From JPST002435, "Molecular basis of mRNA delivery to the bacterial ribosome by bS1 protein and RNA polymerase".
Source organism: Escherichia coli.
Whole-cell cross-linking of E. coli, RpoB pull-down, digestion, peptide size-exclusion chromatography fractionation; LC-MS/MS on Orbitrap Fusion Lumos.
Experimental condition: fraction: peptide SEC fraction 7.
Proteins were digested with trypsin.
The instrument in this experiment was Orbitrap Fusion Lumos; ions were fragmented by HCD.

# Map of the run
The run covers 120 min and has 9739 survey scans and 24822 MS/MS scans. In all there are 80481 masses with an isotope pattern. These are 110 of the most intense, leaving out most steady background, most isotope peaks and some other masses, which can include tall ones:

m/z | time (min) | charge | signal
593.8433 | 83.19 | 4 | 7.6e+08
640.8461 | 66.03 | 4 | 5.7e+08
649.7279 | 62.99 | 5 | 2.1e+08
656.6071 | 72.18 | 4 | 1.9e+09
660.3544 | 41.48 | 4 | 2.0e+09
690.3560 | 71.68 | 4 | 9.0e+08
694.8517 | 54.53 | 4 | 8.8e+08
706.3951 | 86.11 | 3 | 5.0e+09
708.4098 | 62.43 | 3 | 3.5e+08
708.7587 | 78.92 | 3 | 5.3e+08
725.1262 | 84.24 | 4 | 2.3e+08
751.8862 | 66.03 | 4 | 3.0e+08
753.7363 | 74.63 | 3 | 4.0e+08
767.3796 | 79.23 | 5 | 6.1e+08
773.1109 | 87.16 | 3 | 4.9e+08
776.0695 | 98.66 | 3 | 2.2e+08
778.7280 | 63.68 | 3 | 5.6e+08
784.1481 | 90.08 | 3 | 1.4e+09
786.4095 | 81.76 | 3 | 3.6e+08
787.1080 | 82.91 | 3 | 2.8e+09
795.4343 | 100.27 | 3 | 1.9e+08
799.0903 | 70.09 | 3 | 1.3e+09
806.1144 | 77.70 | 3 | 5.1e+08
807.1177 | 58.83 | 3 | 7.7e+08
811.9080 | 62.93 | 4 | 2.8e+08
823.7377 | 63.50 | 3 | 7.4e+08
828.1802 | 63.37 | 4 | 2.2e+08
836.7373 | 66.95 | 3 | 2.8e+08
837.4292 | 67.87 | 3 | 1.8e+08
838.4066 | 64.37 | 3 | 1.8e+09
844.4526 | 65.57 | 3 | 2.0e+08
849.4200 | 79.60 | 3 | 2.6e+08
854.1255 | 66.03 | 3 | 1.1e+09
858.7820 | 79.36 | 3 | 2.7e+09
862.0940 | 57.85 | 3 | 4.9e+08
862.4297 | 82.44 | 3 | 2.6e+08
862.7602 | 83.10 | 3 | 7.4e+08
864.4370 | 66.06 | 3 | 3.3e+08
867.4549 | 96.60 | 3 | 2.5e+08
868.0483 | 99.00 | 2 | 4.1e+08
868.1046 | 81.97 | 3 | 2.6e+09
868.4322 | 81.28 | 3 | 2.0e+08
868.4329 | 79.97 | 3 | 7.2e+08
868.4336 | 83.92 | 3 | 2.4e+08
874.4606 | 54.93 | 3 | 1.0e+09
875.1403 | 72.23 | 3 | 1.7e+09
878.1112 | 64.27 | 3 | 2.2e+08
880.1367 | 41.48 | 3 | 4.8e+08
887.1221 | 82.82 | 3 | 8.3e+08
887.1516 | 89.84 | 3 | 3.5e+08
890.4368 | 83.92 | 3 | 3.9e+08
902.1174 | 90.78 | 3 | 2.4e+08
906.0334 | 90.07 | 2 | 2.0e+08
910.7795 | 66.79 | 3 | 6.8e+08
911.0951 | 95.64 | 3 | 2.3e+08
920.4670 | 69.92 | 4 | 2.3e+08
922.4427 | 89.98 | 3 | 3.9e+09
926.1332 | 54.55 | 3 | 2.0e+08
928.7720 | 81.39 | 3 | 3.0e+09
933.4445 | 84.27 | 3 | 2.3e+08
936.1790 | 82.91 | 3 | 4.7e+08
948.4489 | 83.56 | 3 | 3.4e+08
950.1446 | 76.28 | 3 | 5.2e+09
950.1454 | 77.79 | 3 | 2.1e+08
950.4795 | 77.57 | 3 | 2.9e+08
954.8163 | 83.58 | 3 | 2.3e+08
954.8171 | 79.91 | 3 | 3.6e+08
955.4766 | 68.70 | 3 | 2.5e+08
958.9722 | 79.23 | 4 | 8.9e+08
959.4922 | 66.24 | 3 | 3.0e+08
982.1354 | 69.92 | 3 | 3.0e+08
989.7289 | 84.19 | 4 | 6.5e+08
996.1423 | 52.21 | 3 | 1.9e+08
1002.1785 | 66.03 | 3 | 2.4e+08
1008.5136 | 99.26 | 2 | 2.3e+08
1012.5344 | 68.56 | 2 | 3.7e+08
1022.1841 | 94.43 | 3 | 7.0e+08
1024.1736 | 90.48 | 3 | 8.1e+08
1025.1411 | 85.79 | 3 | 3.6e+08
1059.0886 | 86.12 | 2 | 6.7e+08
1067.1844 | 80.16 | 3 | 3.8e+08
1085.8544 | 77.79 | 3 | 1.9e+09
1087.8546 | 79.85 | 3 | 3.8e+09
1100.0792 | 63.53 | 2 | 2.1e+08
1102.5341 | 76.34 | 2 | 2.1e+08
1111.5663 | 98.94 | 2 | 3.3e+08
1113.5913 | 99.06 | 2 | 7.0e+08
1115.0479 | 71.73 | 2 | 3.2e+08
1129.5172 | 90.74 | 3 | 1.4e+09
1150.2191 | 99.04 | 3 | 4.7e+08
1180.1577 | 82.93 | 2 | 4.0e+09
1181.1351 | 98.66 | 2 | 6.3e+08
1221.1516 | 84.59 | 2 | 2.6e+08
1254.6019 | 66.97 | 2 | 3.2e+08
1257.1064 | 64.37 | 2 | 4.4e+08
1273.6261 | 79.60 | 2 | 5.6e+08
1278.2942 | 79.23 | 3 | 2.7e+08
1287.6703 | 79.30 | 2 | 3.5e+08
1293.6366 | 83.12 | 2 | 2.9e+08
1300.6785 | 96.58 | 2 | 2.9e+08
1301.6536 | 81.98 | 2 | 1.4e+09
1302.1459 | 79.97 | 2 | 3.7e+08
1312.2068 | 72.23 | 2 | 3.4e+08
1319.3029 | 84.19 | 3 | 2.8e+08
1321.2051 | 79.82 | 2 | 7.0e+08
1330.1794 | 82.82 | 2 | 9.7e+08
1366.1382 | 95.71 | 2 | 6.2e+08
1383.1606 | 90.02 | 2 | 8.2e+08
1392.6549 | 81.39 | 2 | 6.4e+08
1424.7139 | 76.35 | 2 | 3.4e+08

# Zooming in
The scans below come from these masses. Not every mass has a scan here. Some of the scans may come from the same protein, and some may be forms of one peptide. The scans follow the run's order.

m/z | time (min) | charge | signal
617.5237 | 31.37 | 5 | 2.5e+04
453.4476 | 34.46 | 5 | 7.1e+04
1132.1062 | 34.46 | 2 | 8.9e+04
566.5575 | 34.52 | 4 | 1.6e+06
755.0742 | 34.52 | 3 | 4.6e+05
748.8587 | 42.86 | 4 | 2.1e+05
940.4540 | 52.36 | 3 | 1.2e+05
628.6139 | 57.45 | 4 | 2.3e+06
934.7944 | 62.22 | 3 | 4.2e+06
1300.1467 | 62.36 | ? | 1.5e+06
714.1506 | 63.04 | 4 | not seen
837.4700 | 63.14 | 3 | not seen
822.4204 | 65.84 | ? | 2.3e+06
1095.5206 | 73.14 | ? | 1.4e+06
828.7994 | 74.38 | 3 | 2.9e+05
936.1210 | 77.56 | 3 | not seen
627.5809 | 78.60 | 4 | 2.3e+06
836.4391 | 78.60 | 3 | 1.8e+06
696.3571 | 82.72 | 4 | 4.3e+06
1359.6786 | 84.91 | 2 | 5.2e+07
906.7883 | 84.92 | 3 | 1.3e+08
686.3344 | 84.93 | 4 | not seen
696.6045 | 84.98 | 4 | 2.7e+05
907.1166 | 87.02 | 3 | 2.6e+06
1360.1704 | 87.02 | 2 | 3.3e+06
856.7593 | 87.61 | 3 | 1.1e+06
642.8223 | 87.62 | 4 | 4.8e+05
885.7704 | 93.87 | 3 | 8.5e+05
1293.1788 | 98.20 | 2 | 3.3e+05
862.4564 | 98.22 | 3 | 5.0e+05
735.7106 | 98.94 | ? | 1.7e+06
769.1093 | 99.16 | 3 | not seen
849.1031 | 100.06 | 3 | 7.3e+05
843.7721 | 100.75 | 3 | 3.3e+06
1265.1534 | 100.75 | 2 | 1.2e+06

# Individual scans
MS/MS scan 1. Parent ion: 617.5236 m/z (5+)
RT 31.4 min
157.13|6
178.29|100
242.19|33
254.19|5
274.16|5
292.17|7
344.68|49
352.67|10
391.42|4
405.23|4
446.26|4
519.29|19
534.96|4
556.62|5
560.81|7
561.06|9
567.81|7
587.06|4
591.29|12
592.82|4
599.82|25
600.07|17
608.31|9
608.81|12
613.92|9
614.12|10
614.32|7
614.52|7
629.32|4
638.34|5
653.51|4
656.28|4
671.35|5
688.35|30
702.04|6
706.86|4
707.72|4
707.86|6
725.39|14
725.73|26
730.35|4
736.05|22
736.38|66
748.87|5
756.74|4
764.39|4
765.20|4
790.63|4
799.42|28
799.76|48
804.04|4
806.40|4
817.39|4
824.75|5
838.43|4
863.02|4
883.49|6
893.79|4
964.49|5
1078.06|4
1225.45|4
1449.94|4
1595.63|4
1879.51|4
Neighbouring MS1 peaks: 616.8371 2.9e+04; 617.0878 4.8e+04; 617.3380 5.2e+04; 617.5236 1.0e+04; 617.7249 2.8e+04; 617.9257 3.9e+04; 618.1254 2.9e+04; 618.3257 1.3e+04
Candidate: no reliable match

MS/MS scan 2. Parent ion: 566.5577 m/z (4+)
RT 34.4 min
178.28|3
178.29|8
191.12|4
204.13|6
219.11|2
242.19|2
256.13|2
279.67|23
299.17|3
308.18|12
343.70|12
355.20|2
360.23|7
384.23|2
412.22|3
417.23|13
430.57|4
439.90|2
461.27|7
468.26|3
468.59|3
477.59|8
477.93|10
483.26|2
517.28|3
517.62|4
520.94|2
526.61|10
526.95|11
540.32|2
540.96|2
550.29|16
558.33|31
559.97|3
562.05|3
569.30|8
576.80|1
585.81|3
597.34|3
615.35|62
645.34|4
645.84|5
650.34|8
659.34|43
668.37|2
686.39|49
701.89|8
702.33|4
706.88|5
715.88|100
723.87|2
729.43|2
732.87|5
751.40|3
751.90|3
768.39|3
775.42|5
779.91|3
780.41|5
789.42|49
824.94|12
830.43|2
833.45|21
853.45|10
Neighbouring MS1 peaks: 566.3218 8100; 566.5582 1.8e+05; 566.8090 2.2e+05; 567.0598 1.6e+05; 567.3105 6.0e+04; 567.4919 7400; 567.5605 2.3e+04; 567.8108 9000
Candidate: AGLGHEHKPVGSFLFAGPTGVGK, confident
Peak labels: 715.88 (b14++), 615.35 (y7), 686.39 (y8), 789.42 (b15++), 659.34 (b13++), 558.33 (y6), 279.67 (y6++), 833.45 (y9), 550.29 (b16+++), 417.23 (y9++), 824.94 (b16++), 308.18 (y7++), 343.70 (y8++), 526.95 (b15+++ iso1), 853.45 (b17++), 526.61 (b15+++), 477.93 (b14+++ iso1), 477.59 (b14+++), 569.30 (b17+++), 650.34 (b13-H2O++), 461.27 (y5), 360.23 (y4), 204.13 (y2), 706.88 (b14-H2O++), 780.41 (b15-H2O++), 702.33 (b7), 191.12 (int FA-CO), 585.81 (b12++), 299.17 (b4), 562.05 (precursor-H2O++++), 412.22 (int PTGVG), 597.34 (y7-H2O), 219.11 (int FA), 439.90 (b13+++), 830.43 (b8), 540.32 (y6-H2O), 668.37 (y8-H2O), 256.13 (int GPT), 355.20 (int PTGV), 576.80 (b12-H2O++)

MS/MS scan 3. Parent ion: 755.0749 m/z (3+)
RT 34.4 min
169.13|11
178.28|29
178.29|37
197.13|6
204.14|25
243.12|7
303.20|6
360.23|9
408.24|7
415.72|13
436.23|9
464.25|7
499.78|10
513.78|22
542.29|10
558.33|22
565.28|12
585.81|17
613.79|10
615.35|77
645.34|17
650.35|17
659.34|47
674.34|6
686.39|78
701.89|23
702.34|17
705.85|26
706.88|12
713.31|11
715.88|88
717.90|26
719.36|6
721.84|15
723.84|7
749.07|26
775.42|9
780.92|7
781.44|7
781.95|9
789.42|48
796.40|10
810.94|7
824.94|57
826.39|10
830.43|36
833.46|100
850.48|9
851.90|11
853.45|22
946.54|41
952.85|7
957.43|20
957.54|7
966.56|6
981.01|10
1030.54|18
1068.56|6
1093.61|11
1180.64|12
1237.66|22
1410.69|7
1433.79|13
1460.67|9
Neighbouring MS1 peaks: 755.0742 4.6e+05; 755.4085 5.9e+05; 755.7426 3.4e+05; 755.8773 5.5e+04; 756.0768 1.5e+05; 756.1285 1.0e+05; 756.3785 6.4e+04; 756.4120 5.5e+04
The same neutral mass as scan 2, in a different charge state and at about the same time. The peaks in common include scan 2's b16++, b17++, y2, y4, y6, y7, y8 and y9.
Candidate: AGLGHEHKPVGSFLFAGPTGVGK, confident
Peak labels: 833.46 (y9), 715.88 (b14++), 686.39 (y8), 615.35 (y7), 824.94 (b16++), 789.42 (b15++), 659.34 (b13++), 946.54 (y10), 830.43 (b8), 749.07 (precursor-H2O+++), 204.14 (y2), 853.45 (b17++), 513.78 (b10++), 1237.66 (y13), 558.33 (y6), 1030.54 (b21++), 702.34 (b7), 585.81 (b12++), 415.72 (b8++), 1433.79 (y15), 565.28 (b6), 1180.64 (y12), 706.88 (b14-H2O++), 1093.61 (y11), 169.13 (int PV-CO), 981.01 (b20++), 542.29 (b11++), 360.23 (y4), 781.95 (y16++ iso1), 436.23 (b5), 464.25 (b9++), 408.24 (a5), 781.44 (y16++), 674.34 (a7), 303.20 (y3), 197.13 (int PV)

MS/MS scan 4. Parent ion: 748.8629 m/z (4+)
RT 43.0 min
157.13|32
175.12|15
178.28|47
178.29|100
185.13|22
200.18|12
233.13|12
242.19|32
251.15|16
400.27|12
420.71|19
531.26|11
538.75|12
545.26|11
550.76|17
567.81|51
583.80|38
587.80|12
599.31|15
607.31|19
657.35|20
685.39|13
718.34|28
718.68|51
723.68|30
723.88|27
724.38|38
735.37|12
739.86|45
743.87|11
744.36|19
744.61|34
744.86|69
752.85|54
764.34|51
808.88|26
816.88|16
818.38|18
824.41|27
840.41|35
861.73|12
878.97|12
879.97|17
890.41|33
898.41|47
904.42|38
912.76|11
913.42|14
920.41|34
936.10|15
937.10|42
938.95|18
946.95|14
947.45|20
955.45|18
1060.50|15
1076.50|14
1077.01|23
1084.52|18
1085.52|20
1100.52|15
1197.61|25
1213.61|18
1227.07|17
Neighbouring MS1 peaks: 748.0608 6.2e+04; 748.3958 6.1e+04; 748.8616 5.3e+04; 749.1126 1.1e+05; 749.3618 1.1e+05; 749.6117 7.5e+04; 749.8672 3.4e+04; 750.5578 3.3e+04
Candidate: VLHGM(ox)QGTPYIYQGEEIGMTNPHFTR, leaning; or VLHGMQGTPYIYQGEEIGM(ox)TNPHFTR, doubtful
Peak labels (best match): 744.86 (y13++), 718.68 (y18+++ iso1), 840.41 (b8), 744.61 (precursor-NH3++++), 890.41 (y15++), 718.34 (y18+++), 808.88 (y14++), 1077.01 (y18++), 947.45 (y16++ iso1), 657.35 (y5), 607.31 (b11++), 420.71 (b8++), 744.36 (precursor-H2O++++), 1213.61 (b11), 550.76 (b10++), 1060.50 (y9), 1100.52 (b10), 175.12 (y1), 946.95 (y16++), 743.87 (b13-H2O++)

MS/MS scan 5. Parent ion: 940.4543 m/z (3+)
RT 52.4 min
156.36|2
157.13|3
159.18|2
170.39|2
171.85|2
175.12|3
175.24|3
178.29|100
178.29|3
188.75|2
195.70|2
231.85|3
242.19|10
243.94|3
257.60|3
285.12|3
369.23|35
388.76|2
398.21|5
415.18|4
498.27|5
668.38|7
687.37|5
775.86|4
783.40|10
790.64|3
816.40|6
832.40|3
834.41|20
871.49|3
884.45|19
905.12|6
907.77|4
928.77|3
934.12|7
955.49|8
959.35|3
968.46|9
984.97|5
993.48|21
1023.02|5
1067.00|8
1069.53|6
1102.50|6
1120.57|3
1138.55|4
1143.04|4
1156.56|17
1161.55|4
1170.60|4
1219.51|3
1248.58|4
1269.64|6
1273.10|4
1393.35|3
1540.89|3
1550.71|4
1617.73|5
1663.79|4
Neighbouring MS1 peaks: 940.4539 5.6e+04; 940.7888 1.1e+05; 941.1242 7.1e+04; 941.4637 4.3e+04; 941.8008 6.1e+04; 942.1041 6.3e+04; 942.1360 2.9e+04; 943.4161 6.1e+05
Candidate: NSTLSALM(ox)PSETSSQISNATN(deam)GIEPPR, confident
Peak labels: 369.23 (y3), 993.48 (y19++), 834.41 (b8), 884.45 (y8), 1156.56 (y11), 783.40 (y7), 1067.00 (y20++), 955.49 (y9), 668.38 (y6), 816.40 (b8-H2O), 1069.53 (y10), 1269.64 (y12), 398.21 (b4-H2O), 498.27 (y4), 687.37 (b7), 984.97 (y19-NH3++), 1663.79 (b16), 1138.55 (y11-H2O), 1550.71 (b15), 1248.58 (b12), 415.18 (int PSET), 285.12 (b3-H2O), 175.12 (y1)

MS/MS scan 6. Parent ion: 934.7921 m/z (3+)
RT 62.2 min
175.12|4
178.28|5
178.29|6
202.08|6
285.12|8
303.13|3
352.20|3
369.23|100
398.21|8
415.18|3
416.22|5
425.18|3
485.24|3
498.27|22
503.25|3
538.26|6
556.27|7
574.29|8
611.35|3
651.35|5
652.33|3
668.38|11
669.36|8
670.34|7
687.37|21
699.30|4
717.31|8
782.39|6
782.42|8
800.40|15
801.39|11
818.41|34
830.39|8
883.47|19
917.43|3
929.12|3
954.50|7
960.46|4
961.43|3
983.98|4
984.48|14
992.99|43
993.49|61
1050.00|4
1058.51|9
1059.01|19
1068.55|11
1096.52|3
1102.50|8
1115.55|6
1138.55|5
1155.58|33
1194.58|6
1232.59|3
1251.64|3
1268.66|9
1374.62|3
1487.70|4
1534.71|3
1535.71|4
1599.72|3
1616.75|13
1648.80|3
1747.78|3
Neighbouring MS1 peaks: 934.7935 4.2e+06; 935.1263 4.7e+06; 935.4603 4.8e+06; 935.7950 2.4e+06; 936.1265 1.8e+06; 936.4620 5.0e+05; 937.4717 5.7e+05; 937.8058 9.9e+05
Relative to scan 5, this peptide measures about 16.99 Da lighter. Recurring here: scan 5's b7, y1, y3, y4 and y6. Moved by the same mass, divided by the ion's charge: scan 5's y20++ to 1058.51.
Candidate: NSTLSALMPSETSSQISNATNGIEPPR, confident
Peak labels: 369.23 (y3), 993.49 (y19++ iso1), 992.99 (y19++), 818.41 (b8), 1155.58 (y11), 498.27 (y4), 687.37 (b7), 1059.01 (y20++ iso1), 883.47 (y8), 800.40 (b8-H2O), 668.38 (y6), 1068.55 (y10), 801.39 (b8-NH3), 1268.66 (y12), 1058.51 (y20++), 285.12 (b3-H2O), 669.36 (b7-H2O), 574.29 (b6), 782.42 (y7), 398.21 (b4-H2O), 954.50 (y9), 556.27 (b6-H2O), 670.34 (b7-NH3), 202.08 (b2), 1138.55 (y11-NH3), 416.22 (b4), 651.35 (y6-NH3), 175.12 (y1), 1050.00 (y20-NH3++), 983.98 (y19-H2O++), 1535.71 (b15 iso1), 1251.64 (y12-NH3), 929.12 (precursor-NH3+++), 1232.59 (b12), 1534.71 (b15), 303.13 (b3), 611.35 (y5), 503.25 (b5), 415.18 (int PSET), 485.24 (b5-H2O), 352.20 (y3-NH3)

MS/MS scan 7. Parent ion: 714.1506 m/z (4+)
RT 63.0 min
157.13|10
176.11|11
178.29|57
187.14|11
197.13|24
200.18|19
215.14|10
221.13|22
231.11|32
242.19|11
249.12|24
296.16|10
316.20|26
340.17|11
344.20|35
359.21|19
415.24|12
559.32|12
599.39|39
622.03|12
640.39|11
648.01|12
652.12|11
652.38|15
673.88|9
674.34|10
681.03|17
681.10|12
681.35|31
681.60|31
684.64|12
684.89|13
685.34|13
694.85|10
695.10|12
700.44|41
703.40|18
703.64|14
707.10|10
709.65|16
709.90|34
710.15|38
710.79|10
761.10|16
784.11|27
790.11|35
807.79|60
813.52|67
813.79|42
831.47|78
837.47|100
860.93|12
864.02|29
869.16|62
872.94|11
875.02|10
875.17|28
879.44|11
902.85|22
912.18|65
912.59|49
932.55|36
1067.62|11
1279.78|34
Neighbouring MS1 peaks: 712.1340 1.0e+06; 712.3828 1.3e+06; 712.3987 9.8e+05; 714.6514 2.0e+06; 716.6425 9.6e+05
Candidate: FTIAAS(-h2o)FGNVHGVYKPGNVVLTPTILR, leaning
Peak labels: 831.47 (y24+++), 813.52 (y7), 869.16 (y25+++), 807.79 (y23+++), 912.59 (y8), 700.44 (y6), 599.39 (y5), 710.15 (precursor-NH3++++ iso1), 932.55 (y17++), 344.20 (b3-H2O), 709.90 (precursor-NH3++++), 1279.78 (y12), 231.11 (b2-H2O), 864.02 (y16++), 784.11 (y22+++), 249.12 (b2), 197.13 (int TI-H2O), 221.13 (a2), 902.85 (y26+++), 681.03 (b20+++), 761.10 (y21+++), 709.65 (precursor-H2O++++), 652.38 (y25++++ iso1), 622.03 (y17+++), 648.01 (b19+++), 415.24 (b4-H2O), 1067.62 (y20++), 652.12 (y25++++), 640.39 (y12++), 187.14 (int TI-CO), 215.14 (int TI)

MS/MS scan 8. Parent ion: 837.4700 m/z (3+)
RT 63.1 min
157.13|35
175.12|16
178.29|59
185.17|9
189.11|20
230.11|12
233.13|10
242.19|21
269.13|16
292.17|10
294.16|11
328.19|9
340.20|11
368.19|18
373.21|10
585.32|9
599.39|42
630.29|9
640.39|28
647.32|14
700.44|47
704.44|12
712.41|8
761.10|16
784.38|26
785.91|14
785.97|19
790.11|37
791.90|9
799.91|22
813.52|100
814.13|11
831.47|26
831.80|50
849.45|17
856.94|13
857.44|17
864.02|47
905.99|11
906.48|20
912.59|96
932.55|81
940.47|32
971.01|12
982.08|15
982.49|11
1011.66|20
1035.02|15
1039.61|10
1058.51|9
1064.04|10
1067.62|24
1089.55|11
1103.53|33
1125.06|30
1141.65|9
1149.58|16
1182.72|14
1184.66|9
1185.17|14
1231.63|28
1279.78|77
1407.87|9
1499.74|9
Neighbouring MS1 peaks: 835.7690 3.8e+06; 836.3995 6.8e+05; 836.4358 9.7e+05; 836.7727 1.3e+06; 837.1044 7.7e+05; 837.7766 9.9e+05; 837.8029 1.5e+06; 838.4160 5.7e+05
Candidate: AASFGNVHGVYKPGNVVLTPTILR, confident
Peak labels: 813.52 (y7), 912.59 (y8), 932.55 (y17++), 1279.78 (y12), 831.80 (precursor-NH3+++), 864.02 (y16++), 700.44 (y6), 599.39 (y5), 790.11 (y22+++), 1103.53 (b11), 940.47 (b10), 640.39 (y12++), 1231.63 (b12), 831.47 (precursor-H2O+++), 784.38 (b8), 1067.62 (y20++), 799.91 (b16++), 906.48 (b18++ iso1), 1011.66 (y9), 785.97 (y14++), 368.19 (int PGNV), 849.45 (b17++), 175.12 (y1), 269.13 (int PGN), 761.10 (y21+++), 982.08 (y18++), 1182.72 (y11), 647.32 (b7), 1185.17 (y22++ iso1), 230.11 (b3), 704.44 (y13++), 905.99 (b18++), 294.16 (int VHG), 292.17 (int YK), 1499.74 (b15), 630.29 (b7-NH3), 1184.66 (y22++), 1407.87 (y13)

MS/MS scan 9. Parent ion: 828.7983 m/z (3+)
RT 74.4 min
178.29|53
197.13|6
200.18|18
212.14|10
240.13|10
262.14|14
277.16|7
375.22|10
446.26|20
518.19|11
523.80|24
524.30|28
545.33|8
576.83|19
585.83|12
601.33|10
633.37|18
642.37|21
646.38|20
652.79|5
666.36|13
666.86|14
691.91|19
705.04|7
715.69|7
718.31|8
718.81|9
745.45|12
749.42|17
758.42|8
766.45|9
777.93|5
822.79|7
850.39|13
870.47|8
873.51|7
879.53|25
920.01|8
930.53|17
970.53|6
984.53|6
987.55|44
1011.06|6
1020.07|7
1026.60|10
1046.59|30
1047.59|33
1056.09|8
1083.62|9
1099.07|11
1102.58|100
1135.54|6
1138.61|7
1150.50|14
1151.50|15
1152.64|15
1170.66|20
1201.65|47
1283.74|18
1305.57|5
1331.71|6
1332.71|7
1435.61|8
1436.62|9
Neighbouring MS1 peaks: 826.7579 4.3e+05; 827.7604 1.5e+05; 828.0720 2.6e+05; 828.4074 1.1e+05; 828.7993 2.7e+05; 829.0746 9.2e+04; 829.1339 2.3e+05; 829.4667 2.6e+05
Candidate: KPLANELLFGSLVDGGQVTVALDK, confident
Peak labels: 1102.58 (y11), 1201.65 (y12), 987.55 (y10), 879.53 (b8), 642.37 (b12++), 1170.66 (b11), 646.38 (y6), 446.26 (y4), 691.91 (b13++), 576.83 (b11-H2O++), 633.37 (b12-H2O++), 1283.74 (b12), 930.53 (y9), 749.42 (b14++), 1152.64 (b11-H2O), 262.14 (y2), 745.45 (y7), 585.83 (b11++), 375.22 (y3), 1026.60 (b9), 601.33 (y12++), 766.45 (b7), 1083.62 (b10), 545.33 (y5), 920.01 (b18++), 870.47 (b17++), 1020.07 (b20++), 873.51 (y8), 822.79 (precursor-H2O+++), 970.53 (b19++), 1011.06 (b20-H2O++), 197.13 (b4-NH3++), 777.93 (b15++)

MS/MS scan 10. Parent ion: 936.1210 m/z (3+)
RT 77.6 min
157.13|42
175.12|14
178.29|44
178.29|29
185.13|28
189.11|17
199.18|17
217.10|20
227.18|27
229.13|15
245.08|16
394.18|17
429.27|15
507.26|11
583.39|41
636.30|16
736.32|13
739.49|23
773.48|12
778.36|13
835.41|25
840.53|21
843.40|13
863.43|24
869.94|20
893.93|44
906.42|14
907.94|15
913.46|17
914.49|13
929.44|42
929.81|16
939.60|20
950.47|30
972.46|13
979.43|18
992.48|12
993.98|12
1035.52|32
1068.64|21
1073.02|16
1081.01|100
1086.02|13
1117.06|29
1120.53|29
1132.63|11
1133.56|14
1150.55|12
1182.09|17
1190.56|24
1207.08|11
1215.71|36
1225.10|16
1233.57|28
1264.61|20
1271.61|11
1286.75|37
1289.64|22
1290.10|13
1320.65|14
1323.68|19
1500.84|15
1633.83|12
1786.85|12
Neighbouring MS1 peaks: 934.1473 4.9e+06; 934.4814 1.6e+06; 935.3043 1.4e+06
Candidate: PLFSSHMIDLSEESLQENIEIC(cam)SK, fairly confident
Peak labels: 1120.53 (y9), 863.43 (y7), 394.18 (y3), 913.46 (b8), 636.30 (y5), 907.94 (b16++), 1320.65 (y11), 1086.02 (b19++), 778.36 (b14-H2O++), 972.46 (b17++), 1150.55 (b20++), 992.48 (y8), 507.26 (y4), 1207.08 (b21++)

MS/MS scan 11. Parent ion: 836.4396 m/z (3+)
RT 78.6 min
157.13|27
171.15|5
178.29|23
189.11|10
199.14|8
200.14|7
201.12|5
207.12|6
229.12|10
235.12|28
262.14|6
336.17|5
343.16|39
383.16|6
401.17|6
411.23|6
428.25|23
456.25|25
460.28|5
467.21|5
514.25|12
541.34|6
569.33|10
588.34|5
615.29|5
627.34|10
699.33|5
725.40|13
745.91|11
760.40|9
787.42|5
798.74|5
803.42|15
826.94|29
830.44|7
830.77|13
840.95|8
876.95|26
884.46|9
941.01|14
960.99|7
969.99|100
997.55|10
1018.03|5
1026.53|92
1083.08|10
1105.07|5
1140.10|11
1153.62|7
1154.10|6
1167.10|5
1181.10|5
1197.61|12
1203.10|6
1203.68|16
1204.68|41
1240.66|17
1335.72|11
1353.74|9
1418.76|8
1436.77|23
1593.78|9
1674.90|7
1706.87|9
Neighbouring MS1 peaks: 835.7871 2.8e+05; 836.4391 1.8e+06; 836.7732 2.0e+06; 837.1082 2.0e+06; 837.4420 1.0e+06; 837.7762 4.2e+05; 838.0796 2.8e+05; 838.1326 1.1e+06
Candidate: LDNIIWFDHLSTDVIHQVVDK, confident
Peak labels: 969.99 (y16++), 1026.53 (y17++), 343.16 (b3), 876.95 (y15++), 456.25 (b4), 428.25 (a4), 1240.66 (y11), 803.42 (y14++), 830.77 (precursor-NH3+++), 725.40 (y6), 1197.61 (y20++), 745.91 (y13++), 1140.10 (y19++), 229.12 (b2), 1083.08 (y18++), 569.33 (b5), 760.40 (y19+++), 1353.74 (y12), 884.46 (b7-H2O), 199.14 (int VV), 830.44 (precursor-H2O+++), 1153.62 (y10), 960.99 (y16-H2O++), 541.34 (a5), 262.14 (y2), 1181.10 (b20++), 460.28 (y4), 171.15 (int VV-CO), 588.34 (y5), 201.12 (a2), 1018.03 (y17-NH3++), 798.74 (y20+++)

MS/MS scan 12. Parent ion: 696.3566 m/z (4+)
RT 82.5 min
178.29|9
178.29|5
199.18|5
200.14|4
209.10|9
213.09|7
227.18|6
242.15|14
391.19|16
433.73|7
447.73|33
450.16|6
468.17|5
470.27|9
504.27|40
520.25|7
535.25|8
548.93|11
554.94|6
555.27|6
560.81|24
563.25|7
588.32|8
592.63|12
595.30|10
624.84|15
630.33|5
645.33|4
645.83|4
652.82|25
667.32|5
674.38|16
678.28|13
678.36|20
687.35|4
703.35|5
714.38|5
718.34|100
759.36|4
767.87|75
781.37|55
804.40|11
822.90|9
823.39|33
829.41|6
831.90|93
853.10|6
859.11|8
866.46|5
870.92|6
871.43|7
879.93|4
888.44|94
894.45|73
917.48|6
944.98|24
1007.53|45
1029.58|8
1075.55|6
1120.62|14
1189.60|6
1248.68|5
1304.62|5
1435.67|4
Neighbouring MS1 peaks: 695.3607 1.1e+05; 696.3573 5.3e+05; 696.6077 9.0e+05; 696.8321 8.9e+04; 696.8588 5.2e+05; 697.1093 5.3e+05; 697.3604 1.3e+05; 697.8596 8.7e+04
Candidate: AHPDVFNILLQVMDNGTLTDNNGRK, confident
Peak labels: 718.34 (y13++), 888.44 (y16++), 831.90 (y15++), 767.87 (y14++), 894.45 (b8), 781.37 (b7), 1007.53 (b9), 504.27 (b9++), 823.39 (y15-NH3++), 447.73 (b8++), 652.82 (y12++), 944.98 (y17++), 560.81 (b10++), 674.38 (b12++), 391.19 (b7++), 624.84 (b11++), 1120.62 (b10), 242.15 (int LQ), 592.63 (y16+++), 804.40 (y7), 595.30 (y11++), 209.10 (b2), 822.90 (y15-H2O++), 588.32 (y5), 520.25 (b5), 213.09 (int PD), 555.27 (y15+++ iso1), 917.48 (y8), 1189.60 (y11), 227.18 (int IL), 1075.55 (y10), 554.94 (y15+++), 1248.68 (b11), 667.32 (b6), 703.35 (y6), 1304.62 (y12), 199.18 (int IL-CO), 630.33 (y17+++), 866.46 (a8), 1435.67 (y13), 879.93 (y16-NH3++), 759.36 (y14-NH3++)

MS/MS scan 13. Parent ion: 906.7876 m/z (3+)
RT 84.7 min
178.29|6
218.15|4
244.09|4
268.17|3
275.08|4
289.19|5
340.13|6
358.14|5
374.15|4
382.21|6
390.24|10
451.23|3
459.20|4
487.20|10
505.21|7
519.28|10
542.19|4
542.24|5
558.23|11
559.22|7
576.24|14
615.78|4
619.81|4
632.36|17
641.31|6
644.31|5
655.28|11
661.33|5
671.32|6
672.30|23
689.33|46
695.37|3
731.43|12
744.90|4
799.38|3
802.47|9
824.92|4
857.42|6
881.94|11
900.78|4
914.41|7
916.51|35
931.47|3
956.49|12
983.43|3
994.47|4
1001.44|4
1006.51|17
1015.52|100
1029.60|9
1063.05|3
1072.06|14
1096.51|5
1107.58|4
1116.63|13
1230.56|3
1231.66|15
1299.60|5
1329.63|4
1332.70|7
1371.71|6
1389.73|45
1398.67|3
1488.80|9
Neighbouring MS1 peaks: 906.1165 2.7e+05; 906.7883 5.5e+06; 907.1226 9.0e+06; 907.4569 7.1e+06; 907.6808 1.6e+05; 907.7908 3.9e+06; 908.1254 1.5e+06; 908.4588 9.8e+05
Candidate: ENNFALPAVNC(cam)VGTDSINAVLETAAK, confident
Peak labels: 1015.52 (y20++), 689.33 (b6), 1389.73 (y14), 916.51 (y9), 672.30 (b6-NH3), 1006.51 (y20-H2O++), 632.36 (y6), 1231.66 (y12), 1072.06 (y21++), 576.24 (b5), 1116.63 (y11), 956.49 (b9), 731.43 (y7), 881.94 (y17++), 558.23 (b5-H2O), 390.24 (y4), 519.28 (y5), 487.20 (b4-H2O), 802.47 (y8), 1029.60 (y10), 1488.80 (y15), 559.22 (b5-NH3), 505.21 (b4), 1332.70 (y13), 340.13 (b3-H2O), 382.21 (int PAVN), 641.31 (int PAVNC(cam)V), 1371.71 (y14-H2O), 671.32 (b6-H2O), 857.42 (b8), 542.24 (int PAVNC(cam)), 358.14 (b3), 661.33 (a6), 289.19 (y3), 900.78 (precursor-H2O+++), 1329.63 (b12), 1107.58 (y22++), 218.15 (y2), 374.15 (int VNC(cam)), 824.92 (y16++), 244.09 (b2), 744.90 (y15++), 275.08 (int NC(cam)), 695.37 (y14++), 1230.56 (b11), 268.17 (int PAV), 1063.05 (y21-H2O++), 931.47 (y18++)

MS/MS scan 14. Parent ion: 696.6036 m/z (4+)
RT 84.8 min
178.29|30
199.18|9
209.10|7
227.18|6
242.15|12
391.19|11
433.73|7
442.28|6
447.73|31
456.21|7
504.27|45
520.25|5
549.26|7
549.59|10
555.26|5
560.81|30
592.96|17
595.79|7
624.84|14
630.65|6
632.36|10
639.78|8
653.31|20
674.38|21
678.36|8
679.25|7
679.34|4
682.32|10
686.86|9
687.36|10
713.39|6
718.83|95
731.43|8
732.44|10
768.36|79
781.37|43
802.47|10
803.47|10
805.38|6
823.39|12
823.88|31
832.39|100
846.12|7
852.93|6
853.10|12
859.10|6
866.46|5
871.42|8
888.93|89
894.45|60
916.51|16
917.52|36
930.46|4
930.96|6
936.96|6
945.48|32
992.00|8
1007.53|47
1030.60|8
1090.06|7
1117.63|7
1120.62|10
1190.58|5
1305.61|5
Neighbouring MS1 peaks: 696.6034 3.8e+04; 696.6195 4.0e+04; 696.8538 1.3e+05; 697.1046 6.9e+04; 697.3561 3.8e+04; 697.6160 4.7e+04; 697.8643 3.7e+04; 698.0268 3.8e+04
Compared with scan 12, this peptide measures about 0.99 Da heavier. Shared peaks include that scan's b8, b8++, b9, b9++, b10, b10++, b11++ and b12++. Shifted by that mass, divided by the ion's charge: that scan's y7 to 805.38, y11 to 1190.58, y11++ to 595.79, y12 to 1305.61, y12++ to 653.31.
Candidate: AHPDVFNILLQVMDNGTLTDNN(deam)GRK, tentative; or AHPDVFNILLQVMDNGTLTDN(deam)NGRK, doubtful; or AHPDVFNILLQVMDN(deam)GTLTDNNGRK, doubtful
Peak labels (best match): 832.39 (y15++), 718.83 (y13++), 888.93 (y16++), 768.36 (y14++), 894.45 (b8), 1007.53 (b9), 504.27 (b9++), 781.37 (b7), 945.48 (y17++), 447.73 (b8++), 823.88 (y15-NH3++), 560.81 (b10++), 674.38 (b12++), 653.31 (y12++), 592.96 (y16+++), 624.84 (b11++), 823.39 (y15-H2O++), 242.15 (int LQ), 391.19 (b7++), 1120.62 (b10), 199.18 (int IL-CO), 595.79 (y11++), 209.10 (b2), 630.65 (y17+++), 227.18 (int IL), 859.10 (y23+++), 805.38 (y7), 936.96 (y17-NH3++), 1190.58 (y11), 520.25 (b5), 866.46 (a8), 555.26 (y15+++), 1305.61 (y12)

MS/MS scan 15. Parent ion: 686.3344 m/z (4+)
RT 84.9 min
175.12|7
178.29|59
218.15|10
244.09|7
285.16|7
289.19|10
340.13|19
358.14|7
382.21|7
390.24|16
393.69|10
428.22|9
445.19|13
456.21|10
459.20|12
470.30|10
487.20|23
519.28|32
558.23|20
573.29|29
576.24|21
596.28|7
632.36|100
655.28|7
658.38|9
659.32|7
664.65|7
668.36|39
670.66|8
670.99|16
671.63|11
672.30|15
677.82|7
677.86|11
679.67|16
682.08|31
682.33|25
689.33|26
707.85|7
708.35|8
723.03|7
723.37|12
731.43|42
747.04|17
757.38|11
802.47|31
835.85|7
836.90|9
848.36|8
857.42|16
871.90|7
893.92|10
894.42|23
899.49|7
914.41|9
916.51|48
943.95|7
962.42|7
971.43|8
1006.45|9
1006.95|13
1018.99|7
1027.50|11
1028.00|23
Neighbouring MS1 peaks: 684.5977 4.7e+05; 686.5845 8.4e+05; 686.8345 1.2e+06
Relative to scan 13, this peptide measures about 23.97 Da heavier. Shared peaks include that scan's y2, y3, y4, y5, y6, y7, y8 and y9. Shifted by that mass, divided by the ion's charge: scan 13's y16++ to 836.90, y17++ to 893.92, y20++ to 1027.50.
Candidate: ENNFALPAVNC(cam)VGTDSINAVLETAAK, carrying an aluminium ion in place of three protons (+23.958 Da) at an undetermined site, fairly confident
Peak labels: 632.36 (y6), 916.51 (y9), 731.43 (y7), 519.28 (y5), 682.08 (precursor-NH3++++), 802.47 (y8), 689.33 (b6), 682.33 (precursor-NH3++++ iso1), 1028.00 (y20++ iso1), 487.20 (b4-H2O), 576.24 (b5), 558.23 (b5-H2O), 340.13 (b3-H2O), 390.24 (y4), 857.42 (b8), 672.30 (b6-NH3), 1027.50 (y20++), 218.15 (y2), 893.92 (y17++), 289.19 (y3), 836.90 (y16++), 358.14 (b3), 382.21 (int PAVN), 899.49 (y9-NH3), 285.16 (int AVN), 244.09 (b2), 1018.99 (y20-NH3++)

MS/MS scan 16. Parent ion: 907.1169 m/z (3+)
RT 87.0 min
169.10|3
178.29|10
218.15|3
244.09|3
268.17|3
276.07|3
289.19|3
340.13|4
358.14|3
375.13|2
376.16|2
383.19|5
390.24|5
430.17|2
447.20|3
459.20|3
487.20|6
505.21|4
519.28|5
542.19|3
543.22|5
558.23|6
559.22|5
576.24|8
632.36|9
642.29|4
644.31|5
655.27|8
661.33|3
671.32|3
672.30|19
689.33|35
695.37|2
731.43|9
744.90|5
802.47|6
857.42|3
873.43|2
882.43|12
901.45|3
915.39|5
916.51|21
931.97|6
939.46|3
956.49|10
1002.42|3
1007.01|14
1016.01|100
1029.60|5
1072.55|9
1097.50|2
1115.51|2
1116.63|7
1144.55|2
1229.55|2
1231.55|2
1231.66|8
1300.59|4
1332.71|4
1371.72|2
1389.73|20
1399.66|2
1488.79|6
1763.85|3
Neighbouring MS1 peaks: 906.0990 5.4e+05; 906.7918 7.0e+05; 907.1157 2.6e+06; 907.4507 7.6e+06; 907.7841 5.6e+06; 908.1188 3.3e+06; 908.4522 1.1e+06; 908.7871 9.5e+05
Against scan 13, this peptide measures about 0.99 Da heavier. Recurring here: scan 13's y10, y11, y12, y13, y14, y14++, y15 and y15++. Shifted by that mass, divided by the ion's charge: that scan's b11 to 1231.55, y17++ to 882.43, y18++ to 931.97, y20++ to 1016.01, y21++ to 1072.55.
Candidate: ENNFALPAVN(deam)C(cam)VGTDSINAVLETAAK, confident
Peak labels: 1016.01 (y20++), 689.33 (b6), 916.51 (y9), 1389.73 (y14), 672.30 (b6-NH3), 1007.01 (y20-H2O++), 882.43 (y17++), 956.49 (b9), 632.36 (y6), 1072.55 (y21++), 731.43 (y7), 576.24 (b5), 1231.66 (y12), 1116.63 (y11), 487.20 (b4-H2O), 802.47 (y8), 1488.79 (y15), 931.97 (y18++), 558.23 (b5-H2O), 559.22 (b5-NH3), 543.22 (int PAVN(deam)C(cam)), 519.28 (y5), 1029.60 (y10), 390.24 (y4), 744.90 (y15++), 383.19 (int PAVN(deam)), 642.29 (int PAVN(deam)C(cam)V), 1332.71 (y13), 340.13 (b3-H2O), 505.21 (b4), 218.15 (y2), 901.45 (precursor-NH3+++), 1763.85 (y17), 857.42 (b8), 939.46 (b9-NH3), 276.07 (int N(deam)C(cam)), 661.33 (a6), 244.09 (b2), 169.10 (int PA), 268.17 (int PAV), 358.14 (b3), 671.32 (b6-H2O), 447.20 (int NNFA), 289.19 (y3), 695.37 (y14++), 1371.72 (y14-H2O), 375.13 (int VN(deam)C(cam)), 376.16 (int NNF), 873.43 (y17-H2O++), 1231.55 (b11)

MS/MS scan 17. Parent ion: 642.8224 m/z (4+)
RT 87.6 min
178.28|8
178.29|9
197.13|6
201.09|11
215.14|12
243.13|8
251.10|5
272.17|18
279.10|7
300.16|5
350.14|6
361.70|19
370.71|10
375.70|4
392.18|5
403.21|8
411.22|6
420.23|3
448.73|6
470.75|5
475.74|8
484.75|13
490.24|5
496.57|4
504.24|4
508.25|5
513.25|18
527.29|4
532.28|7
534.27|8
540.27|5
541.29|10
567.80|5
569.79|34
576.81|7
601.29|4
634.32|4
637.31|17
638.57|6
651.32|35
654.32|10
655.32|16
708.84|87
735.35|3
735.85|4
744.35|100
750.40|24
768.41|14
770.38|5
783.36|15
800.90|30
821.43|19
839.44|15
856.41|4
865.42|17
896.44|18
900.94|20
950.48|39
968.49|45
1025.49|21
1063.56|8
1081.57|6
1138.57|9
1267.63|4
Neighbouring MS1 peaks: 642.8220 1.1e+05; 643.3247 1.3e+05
Candidate: EIQHFIAELADYLELENHMPR, confident
Peak labels: 744.35 (y12++), 708.84 (y11++), 968.49 (b8), 950.48 (b8-H2O), 651.32 (y10++), 569.79 (y9++), 800.90 (y13++), 750.40 (b6-H2O), 1025.49 (y8), 900.94 (y15++), 821.43 (b7-H2O), 272.17 (y2), 513.25 (y8++), 896.44 (y7), 865.42 (y14++), 637.31 (b5-H2O), 655.32 (b5), 839.44 (b7), 783.36 (y6), 768.41 (b6), 484.75 (b8++), 215.14 (a2), 201.09 (int AE), 541.29 (b9++), 654.32 (y5), 1138.57 (y9), 403.21 (y3), 243.13 (b2), 1063.56 (b9-H2O), 534.27 (y13+++), 475.74 (b8-H2O++), 576.81 (b10++), 279.10 (int DY), 532.28 (b9-H2O++), 350.14 (int ADY), 411.22 (b7-H2O++), 448.73 (y7++), 1081.57 (b9), 638.57 (precursor-NH3++++), 251.10 (int DY-CO), 392.18 (y6++), 567.80 (b10-H2O++), 300.16 (int LAD), 540.27 (y4), 490.24 (b4-H2O), 508.25 (b4), 504.24 (y8-H2O++), 856.41 (y14-H2O++), 375.70 (b6-H2O++), 735.85 (y12-NH3++), 634.32 (b11++), 1267.63 (b11), 496.57 (y12+++), 420.23 (b7++), 735.35 (y12-H2O++)

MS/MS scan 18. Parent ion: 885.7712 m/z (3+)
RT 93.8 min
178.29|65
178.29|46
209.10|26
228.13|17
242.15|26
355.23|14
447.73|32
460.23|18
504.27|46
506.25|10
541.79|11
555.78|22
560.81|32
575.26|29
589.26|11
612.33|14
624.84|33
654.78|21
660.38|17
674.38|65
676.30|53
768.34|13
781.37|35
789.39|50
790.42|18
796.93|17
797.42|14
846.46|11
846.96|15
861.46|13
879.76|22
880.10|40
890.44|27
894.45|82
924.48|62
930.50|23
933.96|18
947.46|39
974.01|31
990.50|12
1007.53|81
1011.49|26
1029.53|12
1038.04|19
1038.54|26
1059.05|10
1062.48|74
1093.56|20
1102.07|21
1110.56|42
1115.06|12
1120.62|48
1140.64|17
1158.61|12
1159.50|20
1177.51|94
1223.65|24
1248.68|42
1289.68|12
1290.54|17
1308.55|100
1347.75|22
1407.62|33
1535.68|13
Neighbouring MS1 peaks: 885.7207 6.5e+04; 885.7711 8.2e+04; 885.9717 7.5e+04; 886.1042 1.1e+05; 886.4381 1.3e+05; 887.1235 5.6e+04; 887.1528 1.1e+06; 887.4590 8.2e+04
Relative to scan 12, the neutral mass is about 127.11 Da lighter. The peaks in common include scan 12's b8++, b9, b9++, b10, b10++, b11, b11++ and b12++. Moved by the same mass, divided by the ion's charge: that scan's y11 to 1062.48 (y10 here), y12 to 1177.51 (y11 here), y12++ to 589.26 (y11++ here), y13 to 1308.55 (y12 here), y13++ to 654.78 (y12++ here).
Candidate: AHPDVFNILLQVMDN(deam)GTLTDNNGR, confident
Peak labels: 1308.55 (y12), 1177.51 (y11), 894.45 (b8), 1007.53 (b9), 1062.48 (y10), 674.38 (b12++), 676.30 (y6), 789.39 (y7), 1120.62 (b10), 504.27 (b9++), 1248.68 (b11), 880.10 (precursor-NH3+++), 947.46 (y9), 781.37 (b7), 1407.62 (y13), 624.84 (b11++), 447.73 (b8++), 560.81 (b10++), 575.26 (y5), 890.44 (y8), 242.15 (int LQ), 209.10 (b2), 1347.75 (b12), 879.76 (precursor-H2O+++), 654.78 (y12++), 1159.50 (y11-H2O), 460.23 (y4), 933.96 (b17++), 1290.54 (y12-H2O), 228.13 (int NI), 355.23 (int LLQ), 797.42 (b14++), 1535.68 (y14), 768.34 (y14++), 990.50 (b18++), 589.26 (y11++)

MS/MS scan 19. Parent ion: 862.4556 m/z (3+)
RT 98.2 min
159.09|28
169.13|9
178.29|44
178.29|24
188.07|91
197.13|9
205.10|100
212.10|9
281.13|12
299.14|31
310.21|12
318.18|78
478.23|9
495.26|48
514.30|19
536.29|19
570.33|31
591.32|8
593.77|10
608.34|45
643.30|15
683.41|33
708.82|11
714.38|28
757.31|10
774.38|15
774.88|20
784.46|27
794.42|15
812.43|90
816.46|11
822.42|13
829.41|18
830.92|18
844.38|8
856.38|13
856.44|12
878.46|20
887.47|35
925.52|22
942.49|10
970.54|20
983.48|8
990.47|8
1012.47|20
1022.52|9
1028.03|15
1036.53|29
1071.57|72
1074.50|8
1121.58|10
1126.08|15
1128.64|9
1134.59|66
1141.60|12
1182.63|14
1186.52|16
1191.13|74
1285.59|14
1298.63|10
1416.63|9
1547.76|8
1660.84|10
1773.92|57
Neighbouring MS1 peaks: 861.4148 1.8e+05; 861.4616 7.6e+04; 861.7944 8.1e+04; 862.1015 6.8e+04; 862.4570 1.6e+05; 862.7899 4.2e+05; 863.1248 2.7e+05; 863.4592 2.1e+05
Candidate: KQEAILTWGNYQDLLPNSPVLW, confident
Peak labels: 205.10 (y1), 812.43 (y7), 318.18 (y2), 1191.13 (b21++), 1134.59 (b20++), 1773.92 (b15), 495.26 (int PNSPV), 608.34 (int PNSPVL), 887.47 (b15++), 683.41 (b6), 570.33 (b5), 299.14 (int PNS), 1036.53 (b18++), 159.09 (imm. W), 784.46 (b7), 925.52 (y8), 970.54 (b8), 878.46 (b15-H2O++), 774.88 (b13++ iso1), 514.30 (y4), 830.92 (b14++), 1028.03 (b18-NH3++), 1126.08 (b20-NH3++), 794.42 (y7-H2O), 774.38 (b13++), 1182.63 (b21-NH3++), 822.42 (b14-NH3++), 281.13 (int PNS-H2O), 1141.60 (b10), 310.21 (int PVL), 1660.84 (b14), 212.10 (int PN), 197.13 (int PV), 169.13 (int PV-CO), 1547.76 (b13)

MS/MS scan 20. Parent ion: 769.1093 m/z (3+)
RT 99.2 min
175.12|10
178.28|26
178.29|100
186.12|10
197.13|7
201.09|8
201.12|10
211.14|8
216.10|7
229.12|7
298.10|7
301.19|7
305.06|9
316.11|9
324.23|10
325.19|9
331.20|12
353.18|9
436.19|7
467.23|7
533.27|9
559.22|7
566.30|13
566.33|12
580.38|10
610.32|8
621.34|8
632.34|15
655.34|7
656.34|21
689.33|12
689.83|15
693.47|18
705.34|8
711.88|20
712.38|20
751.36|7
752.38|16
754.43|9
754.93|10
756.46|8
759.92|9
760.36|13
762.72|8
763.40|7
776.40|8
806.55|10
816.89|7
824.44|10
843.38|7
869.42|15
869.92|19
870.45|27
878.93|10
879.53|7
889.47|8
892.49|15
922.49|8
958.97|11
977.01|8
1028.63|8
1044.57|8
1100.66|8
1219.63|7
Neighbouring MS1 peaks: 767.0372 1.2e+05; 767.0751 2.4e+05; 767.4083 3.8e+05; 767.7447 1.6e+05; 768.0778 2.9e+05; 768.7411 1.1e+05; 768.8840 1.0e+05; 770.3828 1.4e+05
Candidate: AEILHGISAEE(me)LEQLITLIAK, doubtful; or AEILHGISAE(me)ELEQLITLIAK, doubtful
Peak labels (best match): 892.49 (b9), 201.12 (y2-NH3), 824.44 (b15++), 621.34 (b6), 922.49 (b17-H2O++), 1028.63 (y9), 201.09 (b2)

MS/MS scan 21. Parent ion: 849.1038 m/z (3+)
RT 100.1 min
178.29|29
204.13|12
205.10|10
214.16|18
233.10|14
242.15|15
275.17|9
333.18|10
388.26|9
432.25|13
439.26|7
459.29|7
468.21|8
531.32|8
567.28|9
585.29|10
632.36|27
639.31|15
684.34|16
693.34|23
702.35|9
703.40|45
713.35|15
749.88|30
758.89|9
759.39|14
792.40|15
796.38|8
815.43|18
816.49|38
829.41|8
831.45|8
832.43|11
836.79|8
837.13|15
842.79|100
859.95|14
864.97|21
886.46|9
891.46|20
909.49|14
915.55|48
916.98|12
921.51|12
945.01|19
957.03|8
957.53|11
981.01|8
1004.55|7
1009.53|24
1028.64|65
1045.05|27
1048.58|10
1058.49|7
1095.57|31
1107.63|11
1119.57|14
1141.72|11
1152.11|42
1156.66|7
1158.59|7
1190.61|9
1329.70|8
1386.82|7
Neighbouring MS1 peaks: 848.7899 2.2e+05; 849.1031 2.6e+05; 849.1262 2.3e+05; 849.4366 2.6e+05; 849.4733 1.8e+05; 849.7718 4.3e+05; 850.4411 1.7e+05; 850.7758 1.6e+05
Candidate: EQDLVQPFVEGLADIVDM(ox)AAIQK, fairly confident
Peak labels: 891.46 (y8), 792.40 (y7), 713.35 (b6), 1119.57 (y10), 916.98 (y17++), 585.29 (b5), 388.26 (y3), 567.28 (b5-H2O), 1190.61 (y11), 275.17 (y2), 468.21 (b4-H2O), 981.01 (y18++), 459.29 (y4), 1004.55 (y9)
Probably mixed in: TMVDDLKNQLGSTIIVLATVVEGK/3 at m/z 848.81, with 204.13 (y2), 233.10 (b2), 333.18 (y3), 432.25 (y4), 531.32 (y5), 632.36 (y6), 703.40 (y7), 816.49 (y8), 915.55 (y9), 1028.64 (y10), 1141.72 (y11), 1158.59 (b10), 1386.82 (y14)

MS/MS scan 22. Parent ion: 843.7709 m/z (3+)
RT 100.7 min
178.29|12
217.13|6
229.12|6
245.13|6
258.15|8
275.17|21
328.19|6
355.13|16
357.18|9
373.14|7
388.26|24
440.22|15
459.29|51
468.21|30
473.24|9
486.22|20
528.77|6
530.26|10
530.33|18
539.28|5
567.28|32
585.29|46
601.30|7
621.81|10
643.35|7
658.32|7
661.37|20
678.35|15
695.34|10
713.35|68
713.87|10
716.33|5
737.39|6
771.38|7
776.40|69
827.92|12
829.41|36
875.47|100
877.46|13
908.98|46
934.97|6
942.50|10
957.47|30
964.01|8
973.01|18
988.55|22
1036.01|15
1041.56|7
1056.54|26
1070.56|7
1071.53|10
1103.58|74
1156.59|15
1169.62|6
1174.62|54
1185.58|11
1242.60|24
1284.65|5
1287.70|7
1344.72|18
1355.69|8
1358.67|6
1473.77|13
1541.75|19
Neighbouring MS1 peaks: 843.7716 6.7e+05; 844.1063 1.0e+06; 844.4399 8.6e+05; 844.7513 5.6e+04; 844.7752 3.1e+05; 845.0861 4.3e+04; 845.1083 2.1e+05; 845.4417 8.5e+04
Relative to scan 21, this peptide measures about 16.00 Da lighter. The peaks in common include scan 21's b5, b6, y2, y3 and y4. Moved by the same mass: scan 21's y7 to 776.40, y8 to 875.47, y9 to 988.55, y10 to 1103.58, y11 to 1174.62.
Candidate: EQDLVQPFVEGLADIVDMAAIQK, confident
Peak labels: 875.47 (y8), 1103.58 (y10), 776.40 (y7), 713.35 (b6), 1174.62 (y11), 459.29 (y4), 585.29 (b5), 908.98 (y17++), 567.28 (b5-H2O), 468.21 (b4-H2O), 957.47 (b8), 1056.54 (b9), 388.26 (y3), 1242.60 (b11), 988.55 (y9), 275.17 (y2), 661.37 (y6), 486.22 (b4), 1541.75 (b14), 1344.72 (y13), 530.33 (y5), 973.01 (y18++), 355.13 (b3-H2O), 1473.77 (y14), 1185.58 (b10), 530.26 (int PFVEG), 695.34 (b6-H2O), 473.24 (int PFVE), 357.18 (int QDL), 964.01 (y18-H2O++), 258.15 (y2-NH3), 1355.69 (b12), 643.35 (int PFVEGL), 373.14 (b3), 1287.70 (y12), 737.39 (y14++), 229.12 (int DL), 217.13 (int PF-CO), 245.13 (int PF), 328.19 (int DLV)

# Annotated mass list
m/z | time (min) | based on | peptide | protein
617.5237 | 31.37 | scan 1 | unknown | -
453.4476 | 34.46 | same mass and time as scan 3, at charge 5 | AGLGHEHKPVGSFLFAGPTGVGK | clpA
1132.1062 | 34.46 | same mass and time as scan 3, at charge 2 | AGLGHEHKPVGSFLFAGPTGVGK | clpA
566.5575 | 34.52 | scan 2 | AGLGHEHKPVGSFLFAGPTGVGK | clpA
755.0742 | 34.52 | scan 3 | AGLGHEHKPVGSFLFAGPTGVGK | clpA
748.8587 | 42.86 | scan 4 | VLHGM(ox)QGTPYIYQGEEIGMTNPHFTR (site uncertain) | treC
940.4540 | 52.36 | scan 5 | NSTLSALM(ox)PSETSSQISNATN(deam)GIEPPR | nrdA
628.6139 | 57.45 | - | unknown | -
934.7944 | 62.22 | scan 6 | NSTLSALMPSETSSQISNATNGIEPPR | nrdA
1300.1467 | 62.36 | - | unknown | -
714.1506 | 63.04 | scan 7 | FTIAAS(-h2o)FGNVHGVYKPGNVVLTPTILR (uncertain) | fbaA, if the peptide is right
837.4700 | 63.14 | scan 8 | AASFGNVHGVYKPGNVVLTPTILR | fbaA
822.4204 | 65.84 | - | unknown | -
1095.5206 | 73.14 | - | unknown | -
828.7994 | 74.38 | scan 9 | KPLANELLFGSLVDGGQVTVALDK | clpA
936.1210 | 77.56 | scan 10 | PLFSSHMIDLSEESLQENIEIC(cam)SK | fbaA
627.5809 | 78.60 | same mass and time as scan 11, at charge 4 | LDNIIWFDHLSTDVIHQVVDK | clpA
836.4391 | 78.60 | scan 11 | LDNIIWFDHLSTDVIHQVVDK | clpA
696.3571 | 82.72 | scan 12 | AHPDVFNILLQVMDNGTLTDNNGRK | clpA
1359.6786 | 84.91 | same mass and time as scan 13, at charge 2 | ENNFALPAVNC(cam)VGTDSINAVLETAAK | fbaA
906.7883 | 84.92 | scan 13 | ENNFALPAVNC(cam)VGTDSINAVLETAAK | fbaA
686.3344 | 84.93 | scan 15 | ENNFALPAVNC(cam)VGTDSINAVLETAAK and an aluminium ion in place of three protons (+23.958 Da), position not fixed by the fragments | fbaA
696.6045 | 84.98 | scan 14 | AHPDVFNILLQVMDNGTLTDNN(deam)GRK (site uncertain) | clpA
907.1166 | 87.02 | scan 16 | ENNFALPAVN(deam)C(cam)VGTDSINAVLETAAK | fbaA
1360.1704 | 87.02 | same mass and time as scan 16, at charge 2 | ENNFALPAVN(deam)C(cam)VGTDSINAVLETAAK | fbaA
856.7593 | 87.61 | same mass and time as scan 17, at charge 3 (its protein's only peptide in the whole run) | EIQHFIAELADYLELENHMPR | fabR (rests on one peptide)
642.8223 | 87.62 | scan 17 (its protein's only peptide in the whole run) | EIQHFIAELADYLELENHMPR | fabR (rests on one peptide)
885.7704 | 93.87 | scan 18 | AHPDVFNILLQVMDN(deam)GTLTDNNGR | clpA
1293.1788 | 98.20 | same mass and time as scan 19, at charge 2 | KQEAILTWGNYQDLLPNSPVLW | treC
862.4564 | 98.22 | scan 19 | KQEAILTWGNYQDLLPNSPVLW | treC
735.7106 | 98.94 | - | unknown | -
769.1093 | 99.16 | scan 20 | AEILHGISAEE(me)LEQLITLIAK (only a guess) | slyA, if the peptide is right
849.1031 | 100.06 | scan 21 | EQDLVQPFVEGLADIVDM(ox)AAIQK | pgm
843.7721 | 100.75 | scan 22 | EQDLVQPFVEGLADIVDMAAIQK | pgm
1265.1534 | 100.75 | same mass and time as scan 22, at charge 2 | EQDLVQPFVEGLADIVDMAAIQK | pgm

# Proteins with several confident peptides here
- Scans 2, 3, 9, 11, 12, 14 and 18: 5 peptides of ATP-dependent Clp protease ATP-binding subunit ClpA (clpA, P0ABI1). These scans cover residues 479-501, 569-593, 644-664 and 714-737 of its 758 residues.
- Scans 4 and 19: 2 peptides of Trehalose-6-phosphate hydrolase (treC, P28904). These scans cover residues 350-375 and 467-488 of its 551 residues.
- Scans 8, 10, 13, 15 and 16: 3 peptides of Fructose-bisphosphate aldolase class 2 (fbaA, P0AB72). These scans cover residues 27-52, 137-160 and 220-243 of its 359 residues. Scan 7 may belong here too.